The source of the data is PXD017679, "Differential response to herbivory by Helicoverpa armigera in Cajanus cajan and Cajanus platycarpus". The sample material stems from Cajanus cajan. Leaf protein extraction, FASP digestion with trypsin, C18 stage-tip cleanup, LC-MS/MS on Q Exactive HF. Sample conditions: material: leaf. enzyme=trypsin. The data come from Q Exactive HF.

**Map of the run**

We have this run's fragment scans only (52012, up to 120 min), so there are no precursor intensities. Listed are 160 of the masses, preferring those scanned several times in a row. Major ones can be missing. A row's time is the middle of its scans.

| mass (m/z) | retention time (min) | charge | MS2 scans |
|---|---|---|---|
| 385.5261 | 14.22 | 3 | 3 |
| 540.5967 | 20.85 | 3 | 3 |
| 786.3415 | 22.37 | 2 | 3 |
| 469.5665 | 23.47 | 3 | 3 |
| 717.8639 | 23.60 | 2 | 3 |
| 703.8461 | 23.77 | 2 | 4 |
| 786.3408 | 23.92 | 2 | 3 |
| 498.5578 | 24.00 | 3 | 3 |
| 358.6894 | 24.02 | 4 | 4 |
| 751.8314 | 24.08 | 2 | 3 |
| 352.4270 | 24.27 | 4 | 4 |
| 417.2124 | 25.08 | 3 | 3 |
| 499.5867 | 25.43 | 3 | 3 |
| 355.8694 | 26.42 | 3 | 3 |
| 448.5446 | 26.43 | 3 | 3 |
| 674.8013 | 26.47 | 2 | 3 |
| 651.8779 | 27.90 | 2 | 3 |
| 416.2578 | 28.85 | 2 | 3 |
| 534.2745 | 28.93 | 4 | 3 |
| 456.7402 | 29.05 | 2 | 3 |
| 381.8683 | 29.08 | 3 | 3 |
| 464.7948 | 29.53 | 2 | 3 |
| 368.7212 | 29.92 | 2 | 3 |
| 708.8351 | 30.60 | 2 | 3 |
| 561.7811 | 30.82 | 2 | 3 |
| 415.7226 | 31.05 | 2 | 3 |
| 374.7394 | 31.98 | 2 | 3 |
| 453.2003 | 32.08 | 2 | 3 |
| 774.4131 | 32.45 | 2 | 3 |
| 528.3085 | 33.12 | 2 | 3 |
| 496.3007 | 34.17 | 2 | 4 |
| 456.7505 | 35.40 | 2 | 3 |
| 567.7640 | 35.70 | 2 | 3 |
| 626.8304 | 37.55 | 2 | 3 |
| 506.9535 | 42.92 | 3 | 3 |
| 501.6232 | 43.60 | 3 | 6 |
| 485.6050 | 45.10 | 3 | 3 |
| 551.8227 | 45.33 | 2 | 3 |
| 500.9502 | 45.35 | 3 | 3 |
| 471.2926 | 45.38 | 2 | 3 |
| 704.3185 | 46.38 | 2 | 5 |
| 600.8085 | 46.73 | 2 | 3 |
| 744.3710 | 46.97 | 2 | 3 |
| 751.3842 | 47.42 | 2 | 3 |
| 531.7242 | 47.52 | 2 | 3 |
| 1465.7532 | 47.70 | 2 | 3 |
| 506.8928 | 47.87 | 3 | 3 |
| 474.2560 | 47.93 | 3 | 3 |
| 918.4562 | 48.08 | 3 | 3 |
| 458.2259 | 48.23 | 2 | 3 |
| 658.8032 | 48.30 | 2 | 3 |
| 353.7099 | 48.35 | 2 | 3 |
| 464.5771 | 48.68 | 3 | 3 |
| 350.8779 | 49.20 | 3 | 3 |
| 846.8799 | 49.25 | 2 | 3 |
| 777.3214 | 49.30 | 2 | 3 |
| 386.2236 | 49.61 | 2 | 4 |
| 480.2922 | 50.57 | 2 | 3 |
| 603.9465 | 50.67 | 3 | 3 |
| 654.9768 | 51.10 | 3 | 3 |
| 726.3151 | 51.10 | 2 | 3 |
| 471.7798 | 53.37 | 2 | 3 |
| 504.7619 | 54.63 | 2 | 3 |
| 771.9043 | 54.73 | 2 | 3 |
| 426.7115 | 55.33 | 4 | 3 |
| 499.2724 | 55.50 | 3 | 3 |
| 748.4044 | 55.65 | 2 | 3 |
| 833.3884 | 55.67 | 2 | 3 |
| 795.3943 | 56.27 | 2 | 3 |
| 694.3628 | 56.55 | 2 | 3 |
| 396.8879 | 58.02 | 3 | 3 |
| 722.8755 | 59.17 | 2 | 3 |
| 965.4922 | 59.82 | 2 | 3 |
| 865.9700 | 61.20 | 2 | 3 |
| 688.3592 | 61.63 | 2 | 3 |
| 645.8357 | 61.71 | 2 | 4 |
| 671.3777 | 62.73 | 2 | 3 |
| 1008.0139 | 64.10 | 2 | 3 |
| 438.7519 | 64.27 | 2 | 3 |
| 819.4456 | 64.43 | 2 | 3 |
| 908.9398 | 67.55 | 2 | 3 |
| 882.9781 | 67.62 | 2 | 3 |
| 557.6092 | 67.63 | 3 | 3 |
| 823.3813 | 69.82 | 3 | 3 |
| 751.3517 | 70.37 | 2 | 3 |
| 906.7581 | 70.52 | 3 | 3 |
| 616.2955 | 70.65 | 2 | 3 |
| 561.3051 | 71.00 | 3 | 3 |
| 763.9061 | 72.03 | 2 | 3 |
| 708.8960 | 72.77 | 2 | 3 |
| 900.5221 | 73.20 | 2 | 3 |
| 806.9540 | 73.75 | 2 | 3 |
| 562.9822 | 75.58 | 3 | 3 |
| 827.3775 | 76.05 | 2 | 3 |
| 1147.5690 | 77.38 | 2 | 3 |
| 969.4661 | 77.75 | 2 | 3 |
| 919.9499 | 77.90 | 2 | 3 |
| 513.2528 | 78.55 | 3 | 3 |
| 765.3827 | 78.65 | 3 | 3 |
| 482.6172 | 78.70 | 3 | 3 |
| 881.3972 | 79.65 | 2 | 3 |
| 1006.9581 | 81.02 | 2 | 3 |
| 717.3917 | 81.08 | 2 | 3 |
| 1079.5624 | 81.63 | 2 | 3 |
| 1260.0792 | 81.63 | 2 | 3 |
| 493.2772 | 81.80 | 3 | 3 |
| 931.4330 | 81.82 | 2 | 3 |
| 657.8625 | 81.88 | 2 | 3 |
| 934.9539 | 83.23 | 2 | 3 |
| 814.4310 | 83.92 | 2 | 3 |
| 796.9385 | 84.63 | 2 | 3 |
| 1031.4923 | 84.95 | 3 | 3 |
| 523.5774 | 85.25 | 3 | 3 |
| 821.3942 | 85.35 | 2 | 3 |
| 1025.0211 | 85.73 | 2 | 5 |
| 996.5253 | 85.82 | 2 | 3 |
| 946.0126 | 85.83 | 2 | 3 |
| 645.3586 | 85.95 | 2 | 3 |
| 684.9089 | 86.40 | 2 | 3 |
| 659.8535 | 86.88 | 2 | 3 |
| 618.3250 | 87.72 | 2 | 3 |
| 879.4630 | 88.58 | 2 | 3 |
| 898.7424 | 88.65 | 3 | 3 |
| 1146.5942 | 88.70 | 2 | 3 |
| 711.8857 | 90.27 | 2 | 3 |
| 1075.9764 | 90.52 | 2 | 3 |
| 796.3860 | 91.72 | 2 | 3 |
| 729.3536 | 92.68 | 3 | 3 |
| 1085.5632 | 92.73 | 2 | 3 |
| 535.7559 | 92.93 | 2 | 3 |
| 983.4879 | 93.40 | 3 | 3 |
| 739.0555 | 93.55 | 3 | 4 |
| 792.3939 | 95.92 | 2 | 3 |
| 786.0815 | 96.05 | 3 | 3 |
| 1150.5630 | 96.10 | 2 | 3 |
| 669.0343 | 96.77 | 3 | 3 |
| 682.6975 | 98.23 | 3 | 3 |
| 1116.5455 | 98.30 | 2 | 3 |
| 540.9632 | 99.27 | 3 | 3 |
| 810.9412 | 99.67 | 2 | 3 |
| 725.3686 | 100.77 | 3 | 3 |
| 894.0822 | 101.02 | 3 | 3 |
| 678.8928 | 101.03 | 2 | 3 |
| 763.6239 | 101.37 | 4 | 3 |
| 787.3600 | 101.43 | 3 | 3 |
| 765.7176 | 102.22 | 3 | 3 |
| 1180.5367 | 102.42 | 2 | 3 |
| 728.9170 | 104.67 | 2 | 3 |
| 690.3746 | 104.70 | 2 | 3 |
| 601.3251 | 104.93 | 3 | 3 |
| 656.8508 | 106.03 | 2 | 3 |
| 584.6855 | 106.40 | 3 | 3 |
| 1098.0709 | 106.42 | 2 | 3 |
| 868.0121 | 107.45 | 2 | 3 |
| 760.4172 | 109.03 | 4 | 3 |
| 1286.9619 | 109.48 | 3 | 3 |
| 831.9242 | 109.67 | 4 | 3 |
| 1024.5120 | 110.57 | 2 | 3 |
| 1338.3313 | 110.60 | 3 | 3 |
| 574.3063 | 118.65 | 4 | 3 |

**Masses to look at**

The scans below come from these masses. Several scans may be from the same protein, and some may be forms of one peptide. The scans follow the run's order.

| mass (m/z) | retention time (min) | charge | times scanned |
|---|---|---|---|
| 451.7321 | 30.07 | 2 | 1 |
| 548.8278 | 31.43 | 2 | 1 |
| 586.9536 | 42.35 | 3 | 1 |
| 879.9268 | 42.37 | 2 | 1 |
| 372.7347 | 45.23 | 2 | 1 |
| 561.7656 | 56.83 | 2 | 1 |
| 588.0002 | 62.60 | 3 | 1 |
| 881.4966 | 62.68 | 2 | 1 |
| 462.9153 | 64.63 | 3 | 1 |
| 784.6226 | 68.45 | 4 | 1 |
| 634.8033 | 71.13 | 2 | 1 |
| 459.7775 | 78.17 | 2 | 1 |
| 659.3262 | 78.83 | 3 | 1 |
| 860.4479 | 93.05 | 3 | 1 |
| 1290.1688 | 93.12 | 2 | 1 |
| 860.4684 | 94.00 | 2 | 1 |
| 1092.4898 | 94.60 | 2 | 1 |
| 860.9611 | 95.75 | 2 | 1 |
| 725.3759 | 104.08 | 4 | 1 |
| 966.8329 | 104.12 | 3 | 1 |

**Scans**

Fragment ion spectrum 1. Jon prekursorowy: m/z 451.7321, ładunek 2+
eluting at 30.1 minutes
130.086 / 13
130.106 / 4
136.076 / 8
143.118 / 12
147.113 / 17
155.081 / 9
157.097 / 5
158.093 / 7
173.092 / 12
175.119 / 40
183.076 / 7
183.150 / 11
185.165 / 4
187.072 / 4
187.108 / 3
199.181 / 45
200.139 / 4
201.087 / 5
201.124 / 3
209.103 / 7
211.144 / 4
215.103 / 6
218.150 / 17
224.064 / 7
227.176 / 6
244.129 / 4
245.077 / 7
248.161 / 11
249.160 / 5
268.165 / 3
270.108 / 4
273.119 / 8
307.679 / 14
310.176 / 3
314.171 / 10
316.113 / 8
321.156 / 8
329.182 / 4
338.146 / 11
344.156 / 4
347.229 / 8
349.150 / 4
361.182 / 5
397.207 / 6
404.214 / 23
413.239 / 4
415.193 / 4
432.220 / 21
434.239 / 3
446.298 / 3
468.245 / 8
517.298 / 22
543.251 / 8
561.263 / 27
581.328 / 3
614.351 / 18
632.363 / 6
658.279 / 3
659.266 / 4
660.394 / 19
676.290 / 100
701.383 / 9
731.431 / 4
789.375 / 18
Peptide call: LIDEAADR (confident)
From: Prolyl endopeptidase (KK1_011994, A0A151TFA2)
Labelled peaks: 175.119 is y1, 361.182 is y3, 432.220 is y4, 561.263 is y5, 676.290 is y6, 789.375 is y7, 227.176 is b2, 158.093 is y1-NH3, 273.119 is y2-NH3, 344.156 is y3-NH3, 415.193 is y4-NH3, 543.251 is y5-H2O, 658.279 is y6-H2O, 659.266 is y6-NH3, 199.181 is a2, 173.092 is internal-EA-CO, 183.076 is internal-EA-H2O, 187.072 is internal-AD, 201.087 is internal-EA, 245.077 is internal-DE, 316.113 is internal-DEA

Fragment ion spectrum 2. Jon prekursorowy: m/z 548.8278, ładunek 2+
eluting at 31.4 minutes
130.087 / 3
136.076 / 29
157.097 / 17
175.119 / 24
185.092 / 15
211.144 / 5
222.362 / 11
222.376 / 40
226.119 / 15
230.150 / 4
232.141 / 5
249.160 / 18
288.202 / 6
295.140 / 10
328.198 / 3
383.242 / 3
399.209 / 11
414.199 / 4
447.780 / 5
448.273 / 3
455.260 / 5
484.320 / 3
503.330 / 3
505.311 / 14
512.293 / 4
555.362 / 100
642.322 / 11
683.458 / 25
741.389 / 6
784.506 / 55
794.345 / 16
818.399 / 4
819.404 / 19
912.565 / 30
Peptide call: SPQTKPIIGR (confident)
From: Prolyl endopeptidase (KK1_011994, A0A151TFA2)
Labelled peaks: 175.119 is y1, 232.141 is y2, 555.362 is y5, 683.458 is y6, 784.506 is y7, 912.565 is y8, 505.311 is y9++, 185.092 is b2, 414.199 is b4, 328.198 is y3-NH3, 447.780 is y8-H2O++, 448.273 is y8-NH3++, 295.140 is b3-H2O, 157.097 is a2, 211.144 is internal-PI, 226.119 is internal-PQ, 230.150 is internal-TK, 455.260 is internal-PQTK

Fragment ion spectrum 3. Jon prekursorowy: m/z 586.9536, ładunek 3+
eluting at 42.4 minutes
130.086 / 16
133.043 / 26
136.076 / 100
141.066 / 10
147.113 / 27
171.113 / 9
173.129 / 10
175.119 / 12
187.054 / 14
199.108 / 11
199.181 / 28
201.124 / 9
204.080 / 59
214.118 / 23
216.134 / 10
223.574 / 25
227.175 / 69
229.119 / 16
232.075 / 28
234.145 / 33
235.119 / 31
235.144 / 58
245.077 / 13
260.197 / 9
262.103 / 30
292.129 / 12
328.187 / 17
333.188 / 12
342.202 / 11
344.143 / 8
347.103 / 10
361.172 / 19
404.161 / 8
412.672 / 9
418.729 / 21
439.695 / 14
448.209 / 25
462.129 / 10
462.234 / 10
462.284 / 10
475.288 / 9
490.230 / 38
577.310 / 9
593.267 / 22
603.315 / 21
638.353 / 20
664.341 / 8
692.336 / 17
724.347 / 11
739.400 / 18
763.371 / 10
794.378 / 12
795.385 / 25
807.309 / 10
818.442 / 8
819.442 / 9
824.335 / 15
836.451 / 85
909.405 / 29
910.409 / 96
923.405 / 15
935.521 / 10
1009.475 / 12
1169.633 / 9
Peptide call: C[Carbamidomethyl]ADDKPHVPTYQISK (confident)
From: Dihydroflavonol-4-reductase (KK1_001454, A0A151SKC4)
Labelled peaks: 147.113 is y1, 234.145 is y2, 475.288 is y4, 638.353 is y5, 739.400 is y6, 836.451 is y7, 418.729 is y7++, 935.521 is y8, 1169.633 is y10, 232.075 is b2, 347.103 is b3, 462.129 is b4, 344.143 is b6++, 824.335 is b7, 412.672 is b7++, 923.405 is b8, 130.086 is y1-NH3, 216.134 is y2-H2O, 818.442 is y7-H2O, 807.309 is b7-NH3, 404.161 is b7-NH3++, 133.043 is a1, 204.080 is a2, 171.113 is internal-PT-CO, 173.129 is internal-IS-CO, 199.108 is internal-PT, 201.124 is internal-IS, 235.119 is internal-PH, 292.129 is internal-YQ, 462.284 is internal-KPHV, 490.230 is internal-PTYQ, 603.315 is internal-PTYQI, 136.076 is imm(Y), 819.442 is y7-H2O isotope

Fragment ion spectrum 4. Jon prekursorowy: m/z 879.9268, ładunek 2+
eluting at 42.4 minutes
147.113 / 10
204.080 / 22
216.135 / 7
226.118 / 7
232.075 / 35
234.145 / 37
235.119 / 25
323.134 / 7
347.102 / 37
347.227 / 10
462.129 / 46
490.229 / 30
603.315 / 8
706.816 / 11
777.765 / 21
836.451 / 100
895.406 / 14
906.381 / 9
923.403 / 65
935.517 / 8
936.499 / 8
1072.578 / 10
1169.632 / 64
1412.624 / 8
The same neutral mass as scan 3, in a different charge state and at about the same time. Recurring here: scan 3's b3, b4, b8, y1, y2, y7, y8 and y10.
Peptide call: C[Carbamidomethyl]ADDKPHVPTYQISK (confident)
From: Dihydroflavonol-4-reductase (KK1_001454, A0A151SKC4)
Labelled peaks: 147.113 is y1, 234.145 is y2, 347.227 is y3, 836.451 is y7, 935.517 is y8, 1072.578 is y9, 1169.632 is y10, 232.075 is b2, 347.102 is b3, 462.129 is b4, 923.403 is b8, 1412.624 is b12, 706.816 is b12++, 216.135 is y2-H2O, 906.381 is b8-NH3, 204.080 is a2, 895.406 is a8, 235.119 is internal-PH, 490.229 is internal-PTYQ, 603.315 is internal-PTYQI

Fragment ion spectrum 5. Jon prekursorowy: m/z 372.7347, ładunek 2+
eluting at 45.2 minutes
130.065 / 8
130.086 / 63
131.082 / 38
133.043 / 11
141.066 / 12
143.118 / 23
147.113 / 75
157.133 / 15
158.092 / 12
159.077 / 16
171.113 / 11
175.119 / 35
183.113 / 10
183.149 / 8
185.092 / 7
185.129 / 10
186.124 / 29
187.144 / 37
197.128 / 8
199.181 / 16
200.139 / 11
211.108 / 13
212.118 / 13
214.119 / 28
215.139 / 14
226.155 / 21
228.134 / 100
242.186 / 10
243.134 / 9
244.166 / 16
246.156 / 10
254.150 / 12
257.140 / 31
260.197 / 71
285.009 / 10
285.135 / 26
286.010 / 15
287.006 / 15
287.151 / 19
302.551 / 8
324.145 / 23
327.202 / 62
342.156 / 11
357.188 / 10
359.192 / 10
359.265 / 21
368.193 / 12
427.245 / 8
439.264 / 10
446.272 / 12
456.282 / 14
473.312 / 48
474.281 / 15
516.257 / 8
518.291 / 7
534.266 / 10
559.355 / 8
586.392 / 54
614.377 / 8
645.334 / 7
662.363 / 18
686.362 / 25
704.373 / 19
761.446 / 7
Peptide call: GTLNVLK (probable)
From: Dihydroflavonol-4-reductase (KK1_001454, A0A151SKC4)
Labelled peaks: 147.113 is y1, 260.197 is y2, 359.265 is y3, 473.312 is y4, 586.392 is y5, 159.077 is b2, 130.086 is y1-NH3, 242.186 is y2-H2O, 456.282 is y4-NH3, 141.066 is b2-H2O, 254.150 is b3-H2O, 368.193 is b4-H2O, 131.082 is a2, 244.166 is a3, 327.202 is internal-LNV

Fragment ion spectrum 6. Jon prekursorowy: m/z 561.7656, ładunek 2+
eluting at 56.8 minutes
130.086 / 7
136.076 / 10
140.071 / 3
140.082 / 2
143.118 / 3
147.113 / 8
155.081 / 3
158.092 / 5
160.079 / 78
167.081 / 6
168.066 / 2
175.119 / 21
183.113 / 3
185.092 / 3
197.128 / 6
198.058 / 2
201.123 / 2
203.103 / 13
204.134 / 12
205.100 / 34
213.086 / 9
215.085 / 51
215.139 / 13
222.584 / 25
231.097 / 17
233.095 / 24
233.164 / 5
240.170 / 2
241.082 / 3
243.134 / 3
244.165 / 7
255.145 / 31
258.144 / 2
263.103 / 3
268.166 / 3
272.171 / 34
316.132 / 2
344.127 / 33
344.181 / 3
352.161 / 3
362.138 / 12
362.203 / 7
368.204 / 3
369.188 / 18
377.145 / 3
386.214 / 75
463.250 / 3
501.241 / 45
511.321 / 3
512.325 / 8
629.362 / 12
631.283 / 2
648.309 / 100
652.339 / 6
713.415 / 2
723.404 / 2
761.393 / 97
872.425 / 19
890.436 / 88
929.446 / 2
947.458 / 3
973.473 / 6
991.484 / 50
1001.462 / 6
Peptide call: MTELFDNPR (confident)
From: Prolyl endopeptidase (KK1_011994, A0A151TFA2)
Labelled peaks: 175.119 is y1, 272.171 is y2, 386.214 is y3, 501.241 is y4, 648.309 is y5, 761.393 is y6, 890.436 is y7, 991.484 is y8, 233.095 is b2, 362.138 is b3, 158.092 is y1-NH3, 255.145 is y2-NH3, 368.204 is y3-H2O, 369.188 is y3-NH3, 631.283 is y5-NH3, 872.425 is y7-H2O, 973.473 is y8-H2O, 215.085 is b2-H2O, 344.127 is b3-H2O, 205.100 is a2, 203.103 is internal-TE-CO, 213.086 is internal-TE-H2O, 215.139 is internal-EL-CO, 231.097 is internal-TE, 243.134 is internal-EL, 263.103 is internal-FD, 344.181 is internal-TEL, 377.145 is internal-FDN

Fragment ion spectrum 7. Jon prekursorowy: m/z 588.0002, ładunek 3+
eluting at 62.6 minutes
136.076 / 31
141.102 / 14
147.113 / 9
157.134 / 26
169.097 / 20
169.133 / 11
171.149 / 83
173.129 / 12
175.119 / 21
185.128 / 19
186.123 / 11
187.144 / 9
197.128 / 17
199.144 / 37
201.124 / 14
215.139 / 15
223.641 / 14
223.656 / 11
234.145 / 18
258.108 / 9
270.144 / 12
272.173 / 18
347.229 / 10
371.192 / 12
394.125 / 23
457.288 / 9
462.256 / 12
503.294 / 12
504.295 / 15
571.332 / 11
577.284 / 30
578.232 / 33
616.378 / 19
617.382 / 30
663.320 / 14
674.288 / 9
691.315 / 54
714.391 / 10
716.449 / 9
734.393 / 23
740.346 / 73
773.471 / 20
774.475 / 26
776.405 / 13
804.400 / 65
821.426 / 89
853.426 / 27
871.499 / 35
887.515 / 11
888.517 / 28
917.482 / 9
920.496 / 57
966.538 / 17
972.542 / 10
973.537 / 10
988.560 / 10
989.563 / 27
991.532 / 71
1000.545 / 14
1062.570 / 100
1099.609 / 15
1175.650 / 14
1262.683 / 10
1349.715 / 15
Peptide call: VVLTSSIAAVSYNGKPR (confident)
From: Dihydroflavonol-4-reductase (KK1_001454, A0A151SKC4)
Labelled peaks: 175.119 is y1, 272.173 is y2, 457.288 is y4, 571.332 is y5, 734.393 is y6, 821.426 is y7, 920.496 is y8, 991.532 is y9, 1062.570 is y10, 1175.650 is y11, 1262.683 is y12, 1349.715 is y13, 199.144 is b2, 804.400 is y7-NH3, 171.149 is a2, 157.134 is internal-IA-CO, 173.129 is internal-SI-CO, 185.128 is internal-IA, 186.123 is internal-GK, 187.144 is internal-LT-CO, 197.128 is internal-LT-H2O, 201.124 is internal-SI, 215.139 is internal-LT, 136.076 is imm(Y)

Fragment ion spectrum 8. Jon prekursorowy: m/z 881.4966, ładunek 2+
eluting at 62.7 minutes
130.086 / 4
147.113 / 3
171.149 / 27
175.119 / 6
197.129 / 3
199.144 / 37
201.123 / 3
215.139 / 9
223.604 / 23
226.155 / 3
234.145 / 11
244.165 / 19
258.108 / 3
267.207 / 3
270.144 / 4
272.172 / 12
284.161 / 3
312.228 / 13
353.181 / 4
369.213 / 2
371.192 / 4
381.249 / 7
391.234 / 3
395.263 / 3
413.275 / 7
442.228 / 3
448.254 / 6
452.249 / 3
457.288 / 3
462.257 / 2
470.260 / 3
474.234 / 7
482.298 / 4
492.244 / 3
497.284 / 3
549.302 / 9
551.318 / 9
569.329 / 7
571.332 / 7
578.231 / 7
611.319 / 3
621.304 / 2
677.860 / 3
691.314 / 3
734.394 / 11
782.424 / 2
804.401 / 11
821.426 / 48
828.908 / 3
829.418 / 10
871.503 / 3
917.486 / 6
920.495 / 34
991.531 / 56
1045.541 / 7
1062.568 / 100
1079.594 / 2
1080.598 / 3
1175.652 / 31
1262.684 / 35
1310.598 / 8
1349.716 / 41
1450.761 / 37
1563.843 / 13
The same neutral mass as scan 7, at another charge and at about the same time. Recurring here: scan 7's y6, y7, y8, y9, y10, y11, y12 and y13.
Peptide call: VVLTSSIAAVSYNGKPR (confident)
From: Dihydroflavonol-4-reductase (KK1_001454, A0A151SKC4)
Labelled peaks: 175.119 is y1, 272.172 is y2, 457.288 is y4, 571.332 is y5, 734.394 is y6, 821.426 is y7, 920.495 is y8, 991.531 is y9, 1062.568 is y10, 1175.652 is y11, 1262.684 is y12, 1349.716 is y13, 1450.761 is y14, 1563.843 is y15, 782.424 is y15++, 199.144 is b2, 312.228 is b3, 413.275 is b4, 804.401 is y7-NH3, 1045.541 is y10-NH3, 395.263 is b4-H2O, 482.298 is b5-H2O, 569.329 is b6-H2O, 171.149 is a2, 197.129 is internal-LT-H2O, 201.123 is internal-SI, 215.139 is internal-LT, 226.155 is internal-KP

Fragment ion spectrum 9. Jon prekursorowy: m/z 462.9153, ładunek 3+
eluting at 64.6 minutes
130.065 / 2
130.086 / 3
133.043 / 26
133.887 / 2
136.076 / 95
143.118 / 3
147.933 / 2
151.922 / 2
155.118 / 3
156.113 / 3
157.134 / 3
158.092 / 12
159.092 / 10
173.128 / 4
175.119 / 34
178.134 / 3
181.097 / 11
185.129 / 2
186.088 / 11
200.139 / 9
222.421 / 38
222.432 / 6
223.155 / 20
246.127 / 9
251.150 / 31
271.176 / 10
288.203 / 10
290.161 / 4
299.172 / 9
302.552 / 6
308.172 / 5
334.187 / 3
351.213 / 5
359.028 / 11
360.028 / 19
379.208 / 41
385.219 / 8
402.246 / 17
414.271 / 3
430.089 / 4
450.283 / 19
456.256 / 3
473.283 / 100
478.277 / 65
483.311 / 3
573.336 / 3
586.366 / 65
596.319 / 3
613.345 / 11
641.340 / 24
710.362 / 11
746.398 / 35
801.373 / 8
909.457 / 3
Peptide call: HLGAVYC[Carbamidomethyl]IANIR (confident)
From: Prolyl endopeptidase (KK1_011994, A0A151TFA2)
Labelled peaks: 175.119 is y1, 288.203 is y2, 402.246 is y3, 473.283 is y4, 586.366 is y5, 746.398 is y6, 909.457 is y7, 251.150 is b2, 308.172 is b3, 379.208 is b4, 478.277 is b5, 641.340 is b6, 801.373 is b7, 158.092 is y1-NH3, 271.176 is y2-NH3, 385.219 is y3-NH3, 456.256 is y4-NH3, 290.161 is b3-H2O, 223.155 is a2, 351.213 is a4, 450.283 is a5, 613.345 is a6, 157.134 is internal-IA-CO, 185.129 is internal-IA, 186.088 is internal-AN, 299.172 is internal-IAN, 133.043 is imm(C(cam)), 136.076 is imm(Y)

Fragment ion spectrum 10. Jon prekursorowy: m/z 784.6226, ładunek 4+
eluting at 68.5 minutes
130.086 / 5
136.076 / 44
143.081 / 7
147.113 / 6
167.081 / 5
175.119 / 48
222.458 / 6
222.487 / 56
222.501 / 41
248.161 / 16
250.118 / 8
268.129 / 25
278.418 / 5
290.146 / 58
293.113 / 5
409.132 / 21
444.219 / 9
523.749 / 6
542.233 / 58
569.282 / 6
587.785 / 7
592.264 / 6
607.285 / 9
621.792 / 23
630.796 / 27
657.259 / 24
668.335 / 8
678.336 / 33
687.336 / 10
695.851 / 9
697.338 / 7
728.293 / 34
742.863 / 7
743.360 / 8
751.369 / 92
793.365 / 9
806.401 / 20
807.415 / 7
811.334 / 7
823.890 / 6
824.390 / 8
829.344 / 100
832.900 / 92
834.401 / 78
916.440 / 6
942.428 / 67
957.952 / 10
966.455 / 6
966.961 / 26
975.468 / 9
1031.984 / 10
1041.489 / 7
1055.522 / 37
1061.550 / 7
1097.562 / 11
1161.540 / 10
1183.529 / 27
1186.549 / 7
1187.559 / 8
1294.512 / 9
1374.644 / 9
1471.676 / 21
Peptide call: RPWEQHPNQSIQYPSTMLLTADHDDR (confident)
From: Prolyl endopeptidase (KK1_011994, A0A151TFA2)
Labelled peaks: 175.119 is y1, 290.146 is y2, 542.233 is y4, 657.259 is y5, 728.293 is y6, 829.344 is y7, 942.428 is y8, 1186.549 is y10, 1374.644 is y12, 1471.676 is y13, 569.282 is b4, 697.338 is b5, 834.401 is b6, 630.796 is b10++, 687.336 is b11++, 751.369 is b12++, 832.900 is b13++, 975.468 is b16++, 811.334 is y7-H2O, 621.792 is b10-H2O++, 678.336 is b11-H2O++, 823.890 is b13-H2O++, 824.390 is b13-NH3++, 966.455 is b16-H2O++, 966.961 is b16-NH3++, 1031.984 is b17-H2O++, 806.401 is a6, 668.335 is internal-PNQSIQ, 136.076 is imm(Y), 1187.559 is y10 isotope

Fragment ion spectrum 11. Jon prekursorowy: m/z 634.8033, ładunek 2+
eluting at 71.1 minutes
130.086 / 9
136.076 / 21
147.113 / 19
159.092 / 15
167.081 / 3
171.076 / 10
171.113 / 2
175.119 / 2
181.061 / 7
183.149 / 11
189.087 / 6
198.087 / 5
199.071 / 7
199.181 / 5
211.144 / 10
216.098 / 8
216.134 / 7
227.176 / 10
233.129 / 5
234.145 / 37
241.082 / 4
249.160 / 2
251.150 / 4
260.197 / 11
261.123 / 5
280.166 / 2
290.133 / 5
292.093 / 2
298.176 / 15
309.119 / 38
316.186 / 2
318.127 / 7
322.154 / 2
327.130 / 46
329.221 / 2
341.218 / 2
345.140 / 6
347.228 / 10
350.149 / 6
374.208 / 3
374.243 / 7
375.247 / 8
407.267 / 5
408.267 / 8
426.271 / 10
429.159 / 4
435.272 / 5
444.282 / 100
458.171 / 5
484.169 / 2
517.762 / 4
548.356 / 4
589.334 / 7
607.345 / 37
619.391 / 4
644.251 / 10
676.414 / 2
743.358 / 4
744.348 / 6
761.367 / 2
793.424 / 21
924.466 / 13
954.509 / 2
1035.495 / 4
Peptide call: ESQMWYPLSK (confident)
From: Dihydroflavonol-4-reductase (KK1_001454, A0A151SKC4)
Labelled peaks: 147.113 is y1, 234.145 is y2, 347.228 is y3, 444.282 is y4, 607.345 is y5, 793.424 is y6, 924.466 is y7, 345.140 is b3, 130.086 is y1-NH3, 216.134 is y2-H2O, 329.221 is y3-H2O, 426.271 is y4-H2O, 589.334 is y5-H2O, 1035.495 is y8-NH3, 517.762 is y8-H2O++, 199.071 is b2-H2O, 327.130 is b3-H2O, 458.171 is b4-H2O, 644.251 is b5-H2O, 189.087 is a2, 183.149 is internal-PL-CO, 198.087 is internal-SQ-H2O, 211.144 is internal-PL, 216.098 is internal-SQ, 233.129 is internal-YP-CO, 261.123 is internal-YP, 280.166 is internal-PLS-H2O, 290.133 is internal-MW-CO, 298.176 is internal-PLS, 318.127 is internal-MW, 322.154 is internal-WY-CO, 350.149 is internal-WY, 374.208 is internal-YPL, 136.076 is imm(Y), 159.092 is imm(W)

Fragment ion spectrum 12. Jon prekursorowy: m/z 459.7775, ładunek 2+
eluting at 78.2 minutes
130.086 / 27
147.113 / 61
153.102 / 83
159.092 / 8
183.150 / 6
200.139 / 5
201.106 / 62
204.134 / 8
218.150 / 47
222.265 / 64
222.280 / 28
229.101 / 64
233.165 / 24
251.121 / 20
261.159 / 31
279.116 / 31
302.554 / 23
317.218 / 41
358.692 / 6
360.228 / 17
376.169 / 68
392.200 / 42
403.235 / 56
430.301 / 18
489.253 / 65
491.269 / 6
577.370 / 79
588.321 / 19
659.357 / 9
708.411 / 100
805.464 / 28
Peptide call: IPMFIVAK (confident)
From: Prolyl endopeptidase (KK1_011994, A0A151TFA2)
Labelled peaks: 147.113 is y1, 218.150 is y2, 317.218 is y3, 430.301 is y4, 577.370 is y5, 708.411 is y6, 805.464 is y7, 403.235 is y7++, 489.253 is b4, 130.086 is y1-NH3, 200.139 is y2-H2O, 183.150 is a2, 201.106 is internal-PM-CO, 229.101 is internal-PM, 233.165 is internal-FI-CO, 251.121 is internal-MF-CO, 261.159 is internal-FI, 279.116 is internal-MF, 360.228 is internal-FIV, 376.169 is internal-PMF, 392.200 is internal-MFI, 491.269 is internal-MFIV, 588.321 is internal-PMFIV, 659.357 is internal-PMFIVA

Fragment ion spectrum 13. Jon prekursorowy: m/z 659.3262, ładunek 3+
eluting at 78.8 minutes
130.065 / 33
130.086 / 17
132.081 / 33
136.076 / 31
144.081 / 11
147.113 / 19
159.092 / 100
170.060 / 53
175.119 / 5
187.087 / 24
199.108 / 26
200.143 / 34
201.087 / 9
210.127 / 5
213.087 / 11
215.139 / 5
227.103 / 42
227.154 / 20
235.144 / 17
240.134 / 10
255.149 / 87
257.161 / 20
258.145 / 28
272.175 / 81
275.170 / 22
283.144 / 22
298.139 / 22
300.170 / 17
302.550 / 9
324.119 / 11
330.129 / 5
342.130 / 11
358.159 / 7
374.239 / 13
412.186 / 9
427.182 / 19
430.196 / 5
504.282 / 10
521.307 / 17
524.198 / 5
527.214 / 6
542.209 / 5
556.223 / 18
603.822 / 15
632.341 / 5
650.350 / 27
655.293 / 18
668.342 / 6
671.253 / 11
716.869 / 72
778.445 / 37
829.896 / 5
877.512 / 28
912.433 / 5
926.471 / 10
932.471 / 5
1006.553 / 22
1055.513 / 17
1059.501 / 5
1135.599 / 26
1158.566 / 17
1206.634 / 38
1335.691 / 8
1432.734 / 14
Peptide call: WLEDPEAEEVKEFVQK (confident)
From: Prolyl endopeptidase (KK1_011994, A0A151TFA2)
Labelled peaks: 147.113 is y1, 275.170 is y2, 374.239 is y3, 521.307 is y4, 650.350 is y5, 778.445 is y6, 877.512 is y7, 1006.553 is y8, 1135.599 is y9, 1206.634 is y10, 603.822 is y10++, 668.342 is y11++, 1432.734 is y12, 716.869 is y12++, 300.170 is b2, 130.086 is y1-NH3, 257.161 is y2-H2O, 258.145 is y2-NH3, 504.282 is y4-NH3, 632.341 is y5-H2O, 829.896 is y14-H2O++, 272.175 is a2, 199.108 is internal-PE-CO, 201.087 is internal-EA, 213.087 is internal-DP, 227.103 is internal-PE, 298.139 is internal-PEA, 324.119 is internal-EDP-H2O, 330.129 is internal-EAE, 342.130 is internal-EDP, 358.159 is internal-LED, 427.182 is internal-PEAE, 556.223 is internal-PEAEE, 655.293 is internal-PEAEEV, 159.092 is imm(W)

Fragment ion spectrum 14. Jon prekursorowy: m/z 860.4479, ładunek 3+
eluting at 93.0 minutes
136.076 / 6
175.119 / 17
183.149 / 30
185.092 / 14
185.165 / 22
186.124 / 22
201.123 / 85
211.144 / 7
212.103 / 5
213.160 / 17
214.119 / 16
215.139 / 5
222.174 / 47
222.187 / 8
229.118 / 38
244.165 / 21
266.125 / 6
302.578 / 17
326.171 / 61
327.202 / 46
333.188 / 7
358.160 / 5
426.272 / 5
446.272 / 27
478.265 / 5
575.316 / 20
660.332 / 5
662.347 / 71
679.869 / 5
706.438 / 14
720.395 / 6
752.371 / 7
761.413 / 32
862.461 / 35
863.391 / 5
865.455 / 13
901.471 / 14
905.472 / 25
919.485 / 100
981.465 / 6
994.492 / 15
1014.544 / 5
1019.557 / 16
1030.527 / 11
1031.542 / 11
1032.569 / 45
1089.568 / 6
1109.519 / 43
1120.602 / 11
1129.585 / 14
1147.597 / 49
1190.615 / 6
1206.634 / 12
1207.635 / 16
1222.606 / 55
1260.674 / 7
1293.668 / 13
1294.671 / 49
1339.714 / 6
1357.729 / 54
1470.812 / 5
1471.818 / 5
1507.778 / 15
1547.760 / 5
Peptide call: DLETGSLQHQLPIDIGTVSEISAR (confident)
From: Prolyl endopeptidase (KK1_011994, A0A151TFA2)
Labelled peaks: 175.119 is y1, 333.188 is y3, 446.272 is y4, 575.316 is y5, 662.347 is y6, 761.413 is y7, 862.461 is y8, 919.485 is y9, 1032.569 is y10, 1147.597 is y11, 1260.674 is y12, 1357.729 is y13, 1470.812 is y14, 229.118 is b2, 358.160 is b3, 981.465 is b9, 1109.519 is b10, 1222.606 is b11, 660.332 is b12++, 1547.760 is b14, 901.471 is y9-H2O, 1129.585 is y11-H2O, 1339.714 is y13-H2O, 994.492 is b19-NH3++, 201.123 is a2, 183.149 is internal-LP-CO, 211.144 is internal-LP, 266.125 is internal-QH, 326.171 is internal-PID, 1471.818 is y14 isotope
Probably mixed in: IVNVSSTLGQLESFPK (2+, m/z 859.97): 213.160 is b2, 244.165 is y2, 327.202 is b3, 426.272 is b4, 478.265 is y4, 720.395 is y6, 905.472 is y8, 1206.634 is y11, 1293.668 is y12

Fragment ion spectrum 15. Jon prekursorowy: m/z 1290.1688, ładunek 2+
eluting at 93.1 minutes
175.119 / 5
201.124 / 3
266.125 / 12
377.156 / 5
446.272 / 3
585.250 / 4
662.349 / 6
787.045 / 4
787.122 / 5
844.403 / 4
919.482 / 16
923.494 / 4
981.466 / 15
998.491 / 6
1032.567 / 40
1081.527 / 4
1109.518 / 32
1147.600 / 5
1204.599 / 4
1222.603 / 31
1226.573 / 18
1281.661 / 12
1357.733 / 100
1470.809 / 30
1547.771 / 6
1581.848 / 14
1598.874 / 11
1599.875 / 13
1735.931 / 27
The same neutral mass as scan 14, at another charge and at about the same time. Shared peaks include that scan's y1, y4, y6, y9, y10, y11, y13 and y14.
Peptide call: DLETGSLQHQLPIDIGTVSEISAR (probable)
From: Prolyl endopeptidase (KK1_011994, A0A151TFA2)
Labelled peaks: 175.119 is y1, 446.272 is y4, 662.349 is y6, 919.482 is y9, 1032.567 is y10, 1147.600 is y11, 1357.733 is y13, 1470.809 is y14, 1598.874 is y15, 1735.931 is y16, 844.403 is b8, 981.466 is b9, 1109.518 is b10, 1222.603 is b11, 1547.771 is b14, 1581.848 is y15-NH3, 923.494 is y17-H2O++, 585.250 is b6-H2O, 1204.599 is b11-H2O, 201.124 is a2, 1081.527 is a10, 1281.661 is precursor-NH3++, 266.125 is internal-QH, 1599.875 is y15 isotope

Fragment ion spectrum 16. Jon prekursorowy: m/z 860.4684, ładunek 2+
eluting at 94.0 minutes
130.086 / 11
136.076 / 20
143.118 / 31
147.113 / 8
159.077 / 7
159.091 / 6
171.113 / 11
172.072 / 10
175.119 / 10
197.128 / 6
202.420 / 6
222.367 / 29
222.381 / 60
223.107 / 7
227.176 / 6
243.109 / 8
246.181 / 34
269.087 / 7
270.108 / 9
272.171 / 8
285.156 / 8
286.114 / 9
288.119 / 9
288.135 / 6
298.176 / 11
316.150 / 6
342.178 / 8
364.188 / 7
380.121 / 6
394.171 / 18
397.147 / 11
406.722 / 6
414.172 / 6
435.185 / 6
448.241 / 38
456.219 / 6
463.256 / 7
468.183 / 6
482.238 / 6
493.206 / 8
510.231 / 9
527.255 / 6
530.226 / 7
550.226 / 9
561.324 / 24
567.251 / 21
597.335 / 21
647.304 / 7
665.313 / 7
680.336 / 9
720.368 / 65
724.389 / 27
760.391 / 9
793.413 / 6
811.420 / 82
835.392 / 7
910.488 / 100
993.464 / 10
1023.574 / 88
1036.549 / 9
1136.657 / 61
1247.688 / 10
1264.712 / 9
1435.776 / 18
Peptide call: AVNGNQLIVSYLSDVK (confident)
From: Prolyl endopeptidase (KK1_011994, A0A151TFA2)
Labelled peaks: 147.113 is y1, 246.181 is y2, 448.241 is y4, 561.324 is y5, 724.389 is y6, 811.420 is y7, 910.488 is y8, 1023.574 is y9, 1136.657 is y10, 1264.712 is y11, 1435.776 is y13, 171.113 is b2, 285.156 is b3, 342.178 is b4, 456.219 is b5, 130.086 is y1-NH3, 1247.688 is y11-NH3, 567.251 is b6-NH3, 680.336 is b7-NH3, 793.413 is b8-NH3, 143.118 is a2, 172.072 is internal-NG, 227.176 is internal-LI, 243.109 is internal-NQ, 286.114 is internal-NGN, 316.150 is internal-LSD, 364.188 is internal-SYL, 414.172 is internal-NGNQ, 463.256 is internal-IVSY, 136.076 is imm(Y)

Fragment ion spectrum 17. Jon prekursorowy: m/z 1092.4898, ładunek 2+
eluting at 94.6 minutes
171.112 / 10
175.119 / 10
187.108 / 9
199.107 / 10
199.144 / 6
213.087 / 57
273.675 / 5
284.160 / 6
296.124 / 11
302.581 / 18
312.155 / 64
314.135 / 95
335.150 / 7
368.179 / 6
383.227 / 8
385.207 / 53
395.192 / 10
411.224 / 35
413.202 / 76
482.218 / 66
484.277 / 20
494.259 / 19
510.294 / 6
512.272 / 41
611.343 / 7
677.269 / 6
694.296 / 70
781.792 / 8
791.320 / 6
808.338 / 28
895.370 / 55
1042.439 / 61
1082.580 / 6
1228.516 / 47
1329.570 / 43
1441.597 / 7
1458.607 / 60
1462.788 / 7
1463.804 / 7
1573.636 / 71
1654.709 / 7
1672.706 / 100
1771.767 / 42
Peptide call: TPDVVVDETWFSNPDFC[Carbamidomethyl]R (confident)
From: Dihydroflavonol-4-reductase (KK1_001454, A0A151SKC4)
Labelled peaks: 175.119 is y1, 335.150 is y2, 482.218 is y3, 694.296 is y5, 808.338 is y6, 895.370 is y7, 1042.439 is y8, 1228.516 is y9, 1329.570 is y10, 1458.607 is y11, 1573.636 is y12, 1672.706 is y13, 1771.767 is y14, 199.107 is b2, 314.135 is b3, 413.202 is b4, 512.272 is b5, 611.343 is b6, 677.269 is y5-NH3, 791.320 is y6-NH3, 296.124 is b3-H2O, 395.192 is b4-H2O, 494.259 is b5-H2O, 171.112 is a2, 385.207 is a4, 484.277 is a5, 199.144 is internal-VV, 213.087 is internal-PD, 312.155 is internal-PDV, 411.224 is internal-PDVV, 510.294 is internal-PDVVV

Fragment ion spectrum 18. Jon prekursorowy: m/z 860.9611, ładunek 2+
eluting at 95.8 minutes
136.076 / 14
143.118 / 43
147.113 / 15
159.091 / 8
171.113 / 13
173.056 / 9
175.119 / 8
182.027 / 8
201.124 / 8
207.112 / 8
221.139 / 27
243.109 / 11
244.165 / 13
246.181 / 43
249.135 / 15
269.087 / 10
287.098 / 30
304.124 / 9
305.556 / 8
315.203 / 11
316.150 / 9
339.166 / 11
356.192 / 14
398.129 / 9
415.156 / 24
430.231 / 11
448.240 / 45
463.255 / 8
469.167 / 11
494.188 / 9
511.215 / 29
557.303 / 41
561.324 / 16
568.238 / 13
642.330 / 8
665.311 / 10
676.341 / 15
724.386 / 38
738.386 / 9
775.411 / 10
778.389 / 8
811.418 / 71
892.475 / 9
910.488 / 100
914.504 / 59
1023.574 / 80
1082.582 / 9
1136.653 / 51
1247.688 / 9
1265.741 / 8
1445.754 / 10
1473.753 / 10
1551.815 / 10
Against scan 16, the neutral mass is about 0.99 Da heavier. Recurring here: scan 16's b2, y1, y2, y4, y5, y6, y9 and y10.
Peptide call: AVN[Deamidated]GNQLIVSYLSDVK (likely); else AVNGN[Deamidated]QLIVSYLSDVK (unlikely)
From: Prolyl endopeptidase (KK1_011994, A0A151TFA2)
Labelled peaks (best match): 147.113 is y1, 246.181 is y2, 448.240 is y4, 561.324 is y5, 724.386 is y6, 1023.574 is y9, 1136.653 is y10, 171.113 is b2, 430.231 is y4-H2O, 1247.688 is y11-NH3, 568.238 is b6-NH3, 143.118 is a2, 173.056 is internal-N[Deamidated]G, 201.124 is internal-LS, 243.109 is internal-NQ, 287.098 is internal-N[Deamidated]GN, 316.150 is internal-LSD, 356.192 is internal-NQL, 415.156 is internal-N[Deamidated]GNQ, 463.255 is internal-IVSY, 136.076 is imm(Y)

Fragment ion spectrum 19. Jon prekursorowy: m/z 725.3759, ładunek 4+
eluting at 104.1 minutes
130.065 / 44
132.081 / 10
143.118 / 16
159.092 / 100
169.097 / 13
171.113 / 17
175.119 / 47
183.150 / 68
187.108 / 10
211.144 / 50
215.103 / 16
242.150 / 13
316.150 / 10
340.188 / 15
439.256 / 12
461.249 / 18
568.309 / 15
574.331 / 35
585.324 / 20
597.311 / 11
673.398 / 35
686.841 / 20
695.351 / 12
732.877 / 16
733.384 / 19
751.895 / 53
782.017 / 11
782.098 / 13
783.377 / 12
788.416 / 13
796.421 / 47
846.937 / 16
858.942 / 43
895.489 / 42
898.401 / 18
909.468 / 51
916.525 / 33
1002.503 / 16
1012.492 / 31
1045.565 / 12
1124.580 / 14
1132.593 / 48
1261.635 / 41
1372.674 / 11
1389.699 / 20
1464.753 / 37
Peptide call: VDLKEPNVWTDVIQESEKDVLQSAR (confident)
From: Prolyl endopeptidase (KK1_011994, A0A151TFA2)
Labelled peaks: 175.119 is y1, 461.249 is y4, 574.331 is y5, 673.398 is y6, 916.525 is y8, 1045.565 is y9, 1132.593 is y10, 1261.635 is y11, 1389.699 is y12, 695.351 is y12++, 751.895 is y13++, 858.942 is y15++, 909.468 is y16++, 1002.503 is y17++, 215.103 is b2, 585.324 is b5, 796.421 is b7, 895.489 is b8, 1372.674 is y12-NH3, 686.841 is y12-NH3++, 439.256 is b4-NH3, 187.108 is a2, 242.150 is internal-IQ, 316.150 is internal-TDV, 159.092 is imm(W)

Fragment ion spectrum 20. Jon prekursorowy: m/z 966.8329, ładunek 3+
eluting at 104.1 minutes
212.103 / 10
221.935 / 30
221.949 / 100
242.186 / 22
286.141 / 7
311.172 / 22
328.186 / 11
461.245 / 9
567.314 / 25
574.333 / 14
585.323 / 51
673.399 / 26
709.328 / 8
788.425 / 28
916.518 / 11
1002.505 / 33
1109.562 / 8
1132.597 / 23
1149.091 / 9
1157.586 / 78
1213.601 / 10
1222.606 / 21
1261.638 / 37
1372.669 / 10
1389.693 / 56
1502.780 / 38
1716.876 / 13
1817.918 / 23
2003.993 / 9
Same neutral mass as scan 19, in a different charge state and at about the same time. The peaks in common include scan 19's y4, y5, y6, y8, y10, y11, y12 and y17++.
Peptide call: VDLKEPNVWTDVIQESEKDVLQSAR (confident)
From: Prolyl endopeptidase (KK1_011994, A0A151TFA2)
Labelled peaks: 461.245 is y4, 574.333 is y5, 673.399 is y6, 788.425 is y7, 916.518 is y8, 1132.597 is y10, 1261.638 is y11, 1389.693 is y12, 1502.780 is y13, 1716.876 is y15, 1817.918 is y16, 2003.993 is y17, 1002.505 is y17++, 1157.586 is y20++, 328.186 is b3, 585.323 is b5, 1372.669 is y12-NH3, 1213.601 is y21-NH3++, 567.314 is b5-H2O, 212.103 is internal-PN, 242.186 is internal-LK, 311.172 is internal-PNV

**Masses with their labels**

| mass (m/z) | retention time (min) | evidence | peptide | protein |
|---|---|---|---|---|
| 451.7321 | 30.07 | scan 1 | LIDEAADR | Prolyl endopeptidase (A0A151TFA2) |
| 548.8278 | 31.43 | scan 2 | SPQTKPIIGR | Prolyl endopeptidase (A0A151TFA2) |
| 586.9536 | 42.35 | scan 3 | C[Carbamidomethyl]ADDKPHVPTYQISK | Dihydroflavonol-4-reductase (A0A151SKC4) |
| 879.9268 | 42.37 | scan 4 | C[Carbamidomethyl]ADDKPHVPTYQISK | Dihydroflavonol-4-reductase (A0A151SKC4) |
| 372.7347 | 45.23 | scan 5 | GTLNVLK | Dihydroflavonol-4-reductase (A0A151SKC4) |
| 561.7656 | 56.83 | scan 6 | MTELFDNPR | Prolyl endopeptidase (A0A151TFA2) |
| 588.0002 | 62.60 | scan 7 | VVLTSSIAAVSYNGKPR | Dihydroflavonol-4-reductase (A0A151SKC4) |
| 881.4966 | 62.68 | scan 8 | VVLTSSIAAVSYNGKPR | Dihydroflavonol-4-reductase (A0A151SKC4) |
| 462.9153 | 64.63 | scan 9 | HLGAVYC[Carbamidomethyl]IANIR | Prolyl endopeptidase (A0A151TFA2) |
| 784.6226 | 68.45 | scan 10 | RPWEQHPNQSIQYPSTMLLTADHDDR | Prolyl endopeptidase (A0A151TFA2) |
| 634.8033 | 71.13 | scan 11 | ESQMWYPLSK | Dihydroflavonol-4-reductase (A0A151SKC4) |
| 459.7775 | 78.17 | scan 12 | IPMFIVAK | Prolyl endopeptidase (A0A151TFA2) |
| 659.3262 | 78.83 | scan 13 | WLEDPEAEEVKEFVQK | Prolyl endopeptidase (A0A151TFA2) |
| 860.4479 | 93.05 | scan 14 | DLETGSLQHQLPIDIGTVSEISAR | Prolyl endopeptidase (A0A151TFA2) |
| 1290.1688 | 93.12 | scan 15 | DLETGSLQHQLPIDIGTVSEISAR | Prolyl endopeptidase (A0A151TFA2) |
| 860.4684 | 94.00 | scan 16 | AVNGNQLIVSYLSDVK | Prolyl endopeptidase (A0A151TFA2) |
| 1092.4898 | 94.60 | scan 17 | TPDVVVDETWFSNPDFC[Carbamidomethyl]R | Dihydroflavonol-4-reductase (A0A151SKC4) |
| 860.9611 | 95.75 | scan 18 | AVN[Deamidated]GNQLIVSYLSDVK (uncertain) | Prolyl endopeptidase (A0A151TFA2) |
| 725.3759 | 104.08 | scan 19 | VDLKEPNVWTDVIQESEKDVLQSAR | Prolyl endopeptidase (A0A151TFA2) |
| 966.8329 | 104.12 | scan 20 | VDLKEPNVWTDVIQESEKDVLQSAR | Prolyl endopeptidase (A0A151TFA2) |

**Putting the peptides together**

- Scans 1, 2, 6, 9, 10, 12, 13, 14, 15, 16, 18, 19 and 20: 10 peptides of Prolyl endopeptidase (KK1_011994, A0A151TFA2). These scans cover residues 37-52, 74-82, 332-372, 379-402, 464-471, 508-519, 636-661, 685-694 and 710-717 of its 731 residues.
- Scans 3, 4, 5, 7, 8, 11 and 17: 5 peptides of Dihydroflavonol-4-reductase (KK1_001454, A0A151SKC4). These scans cover residues 107-113, 124-168 and 279-293 of its 325 residues.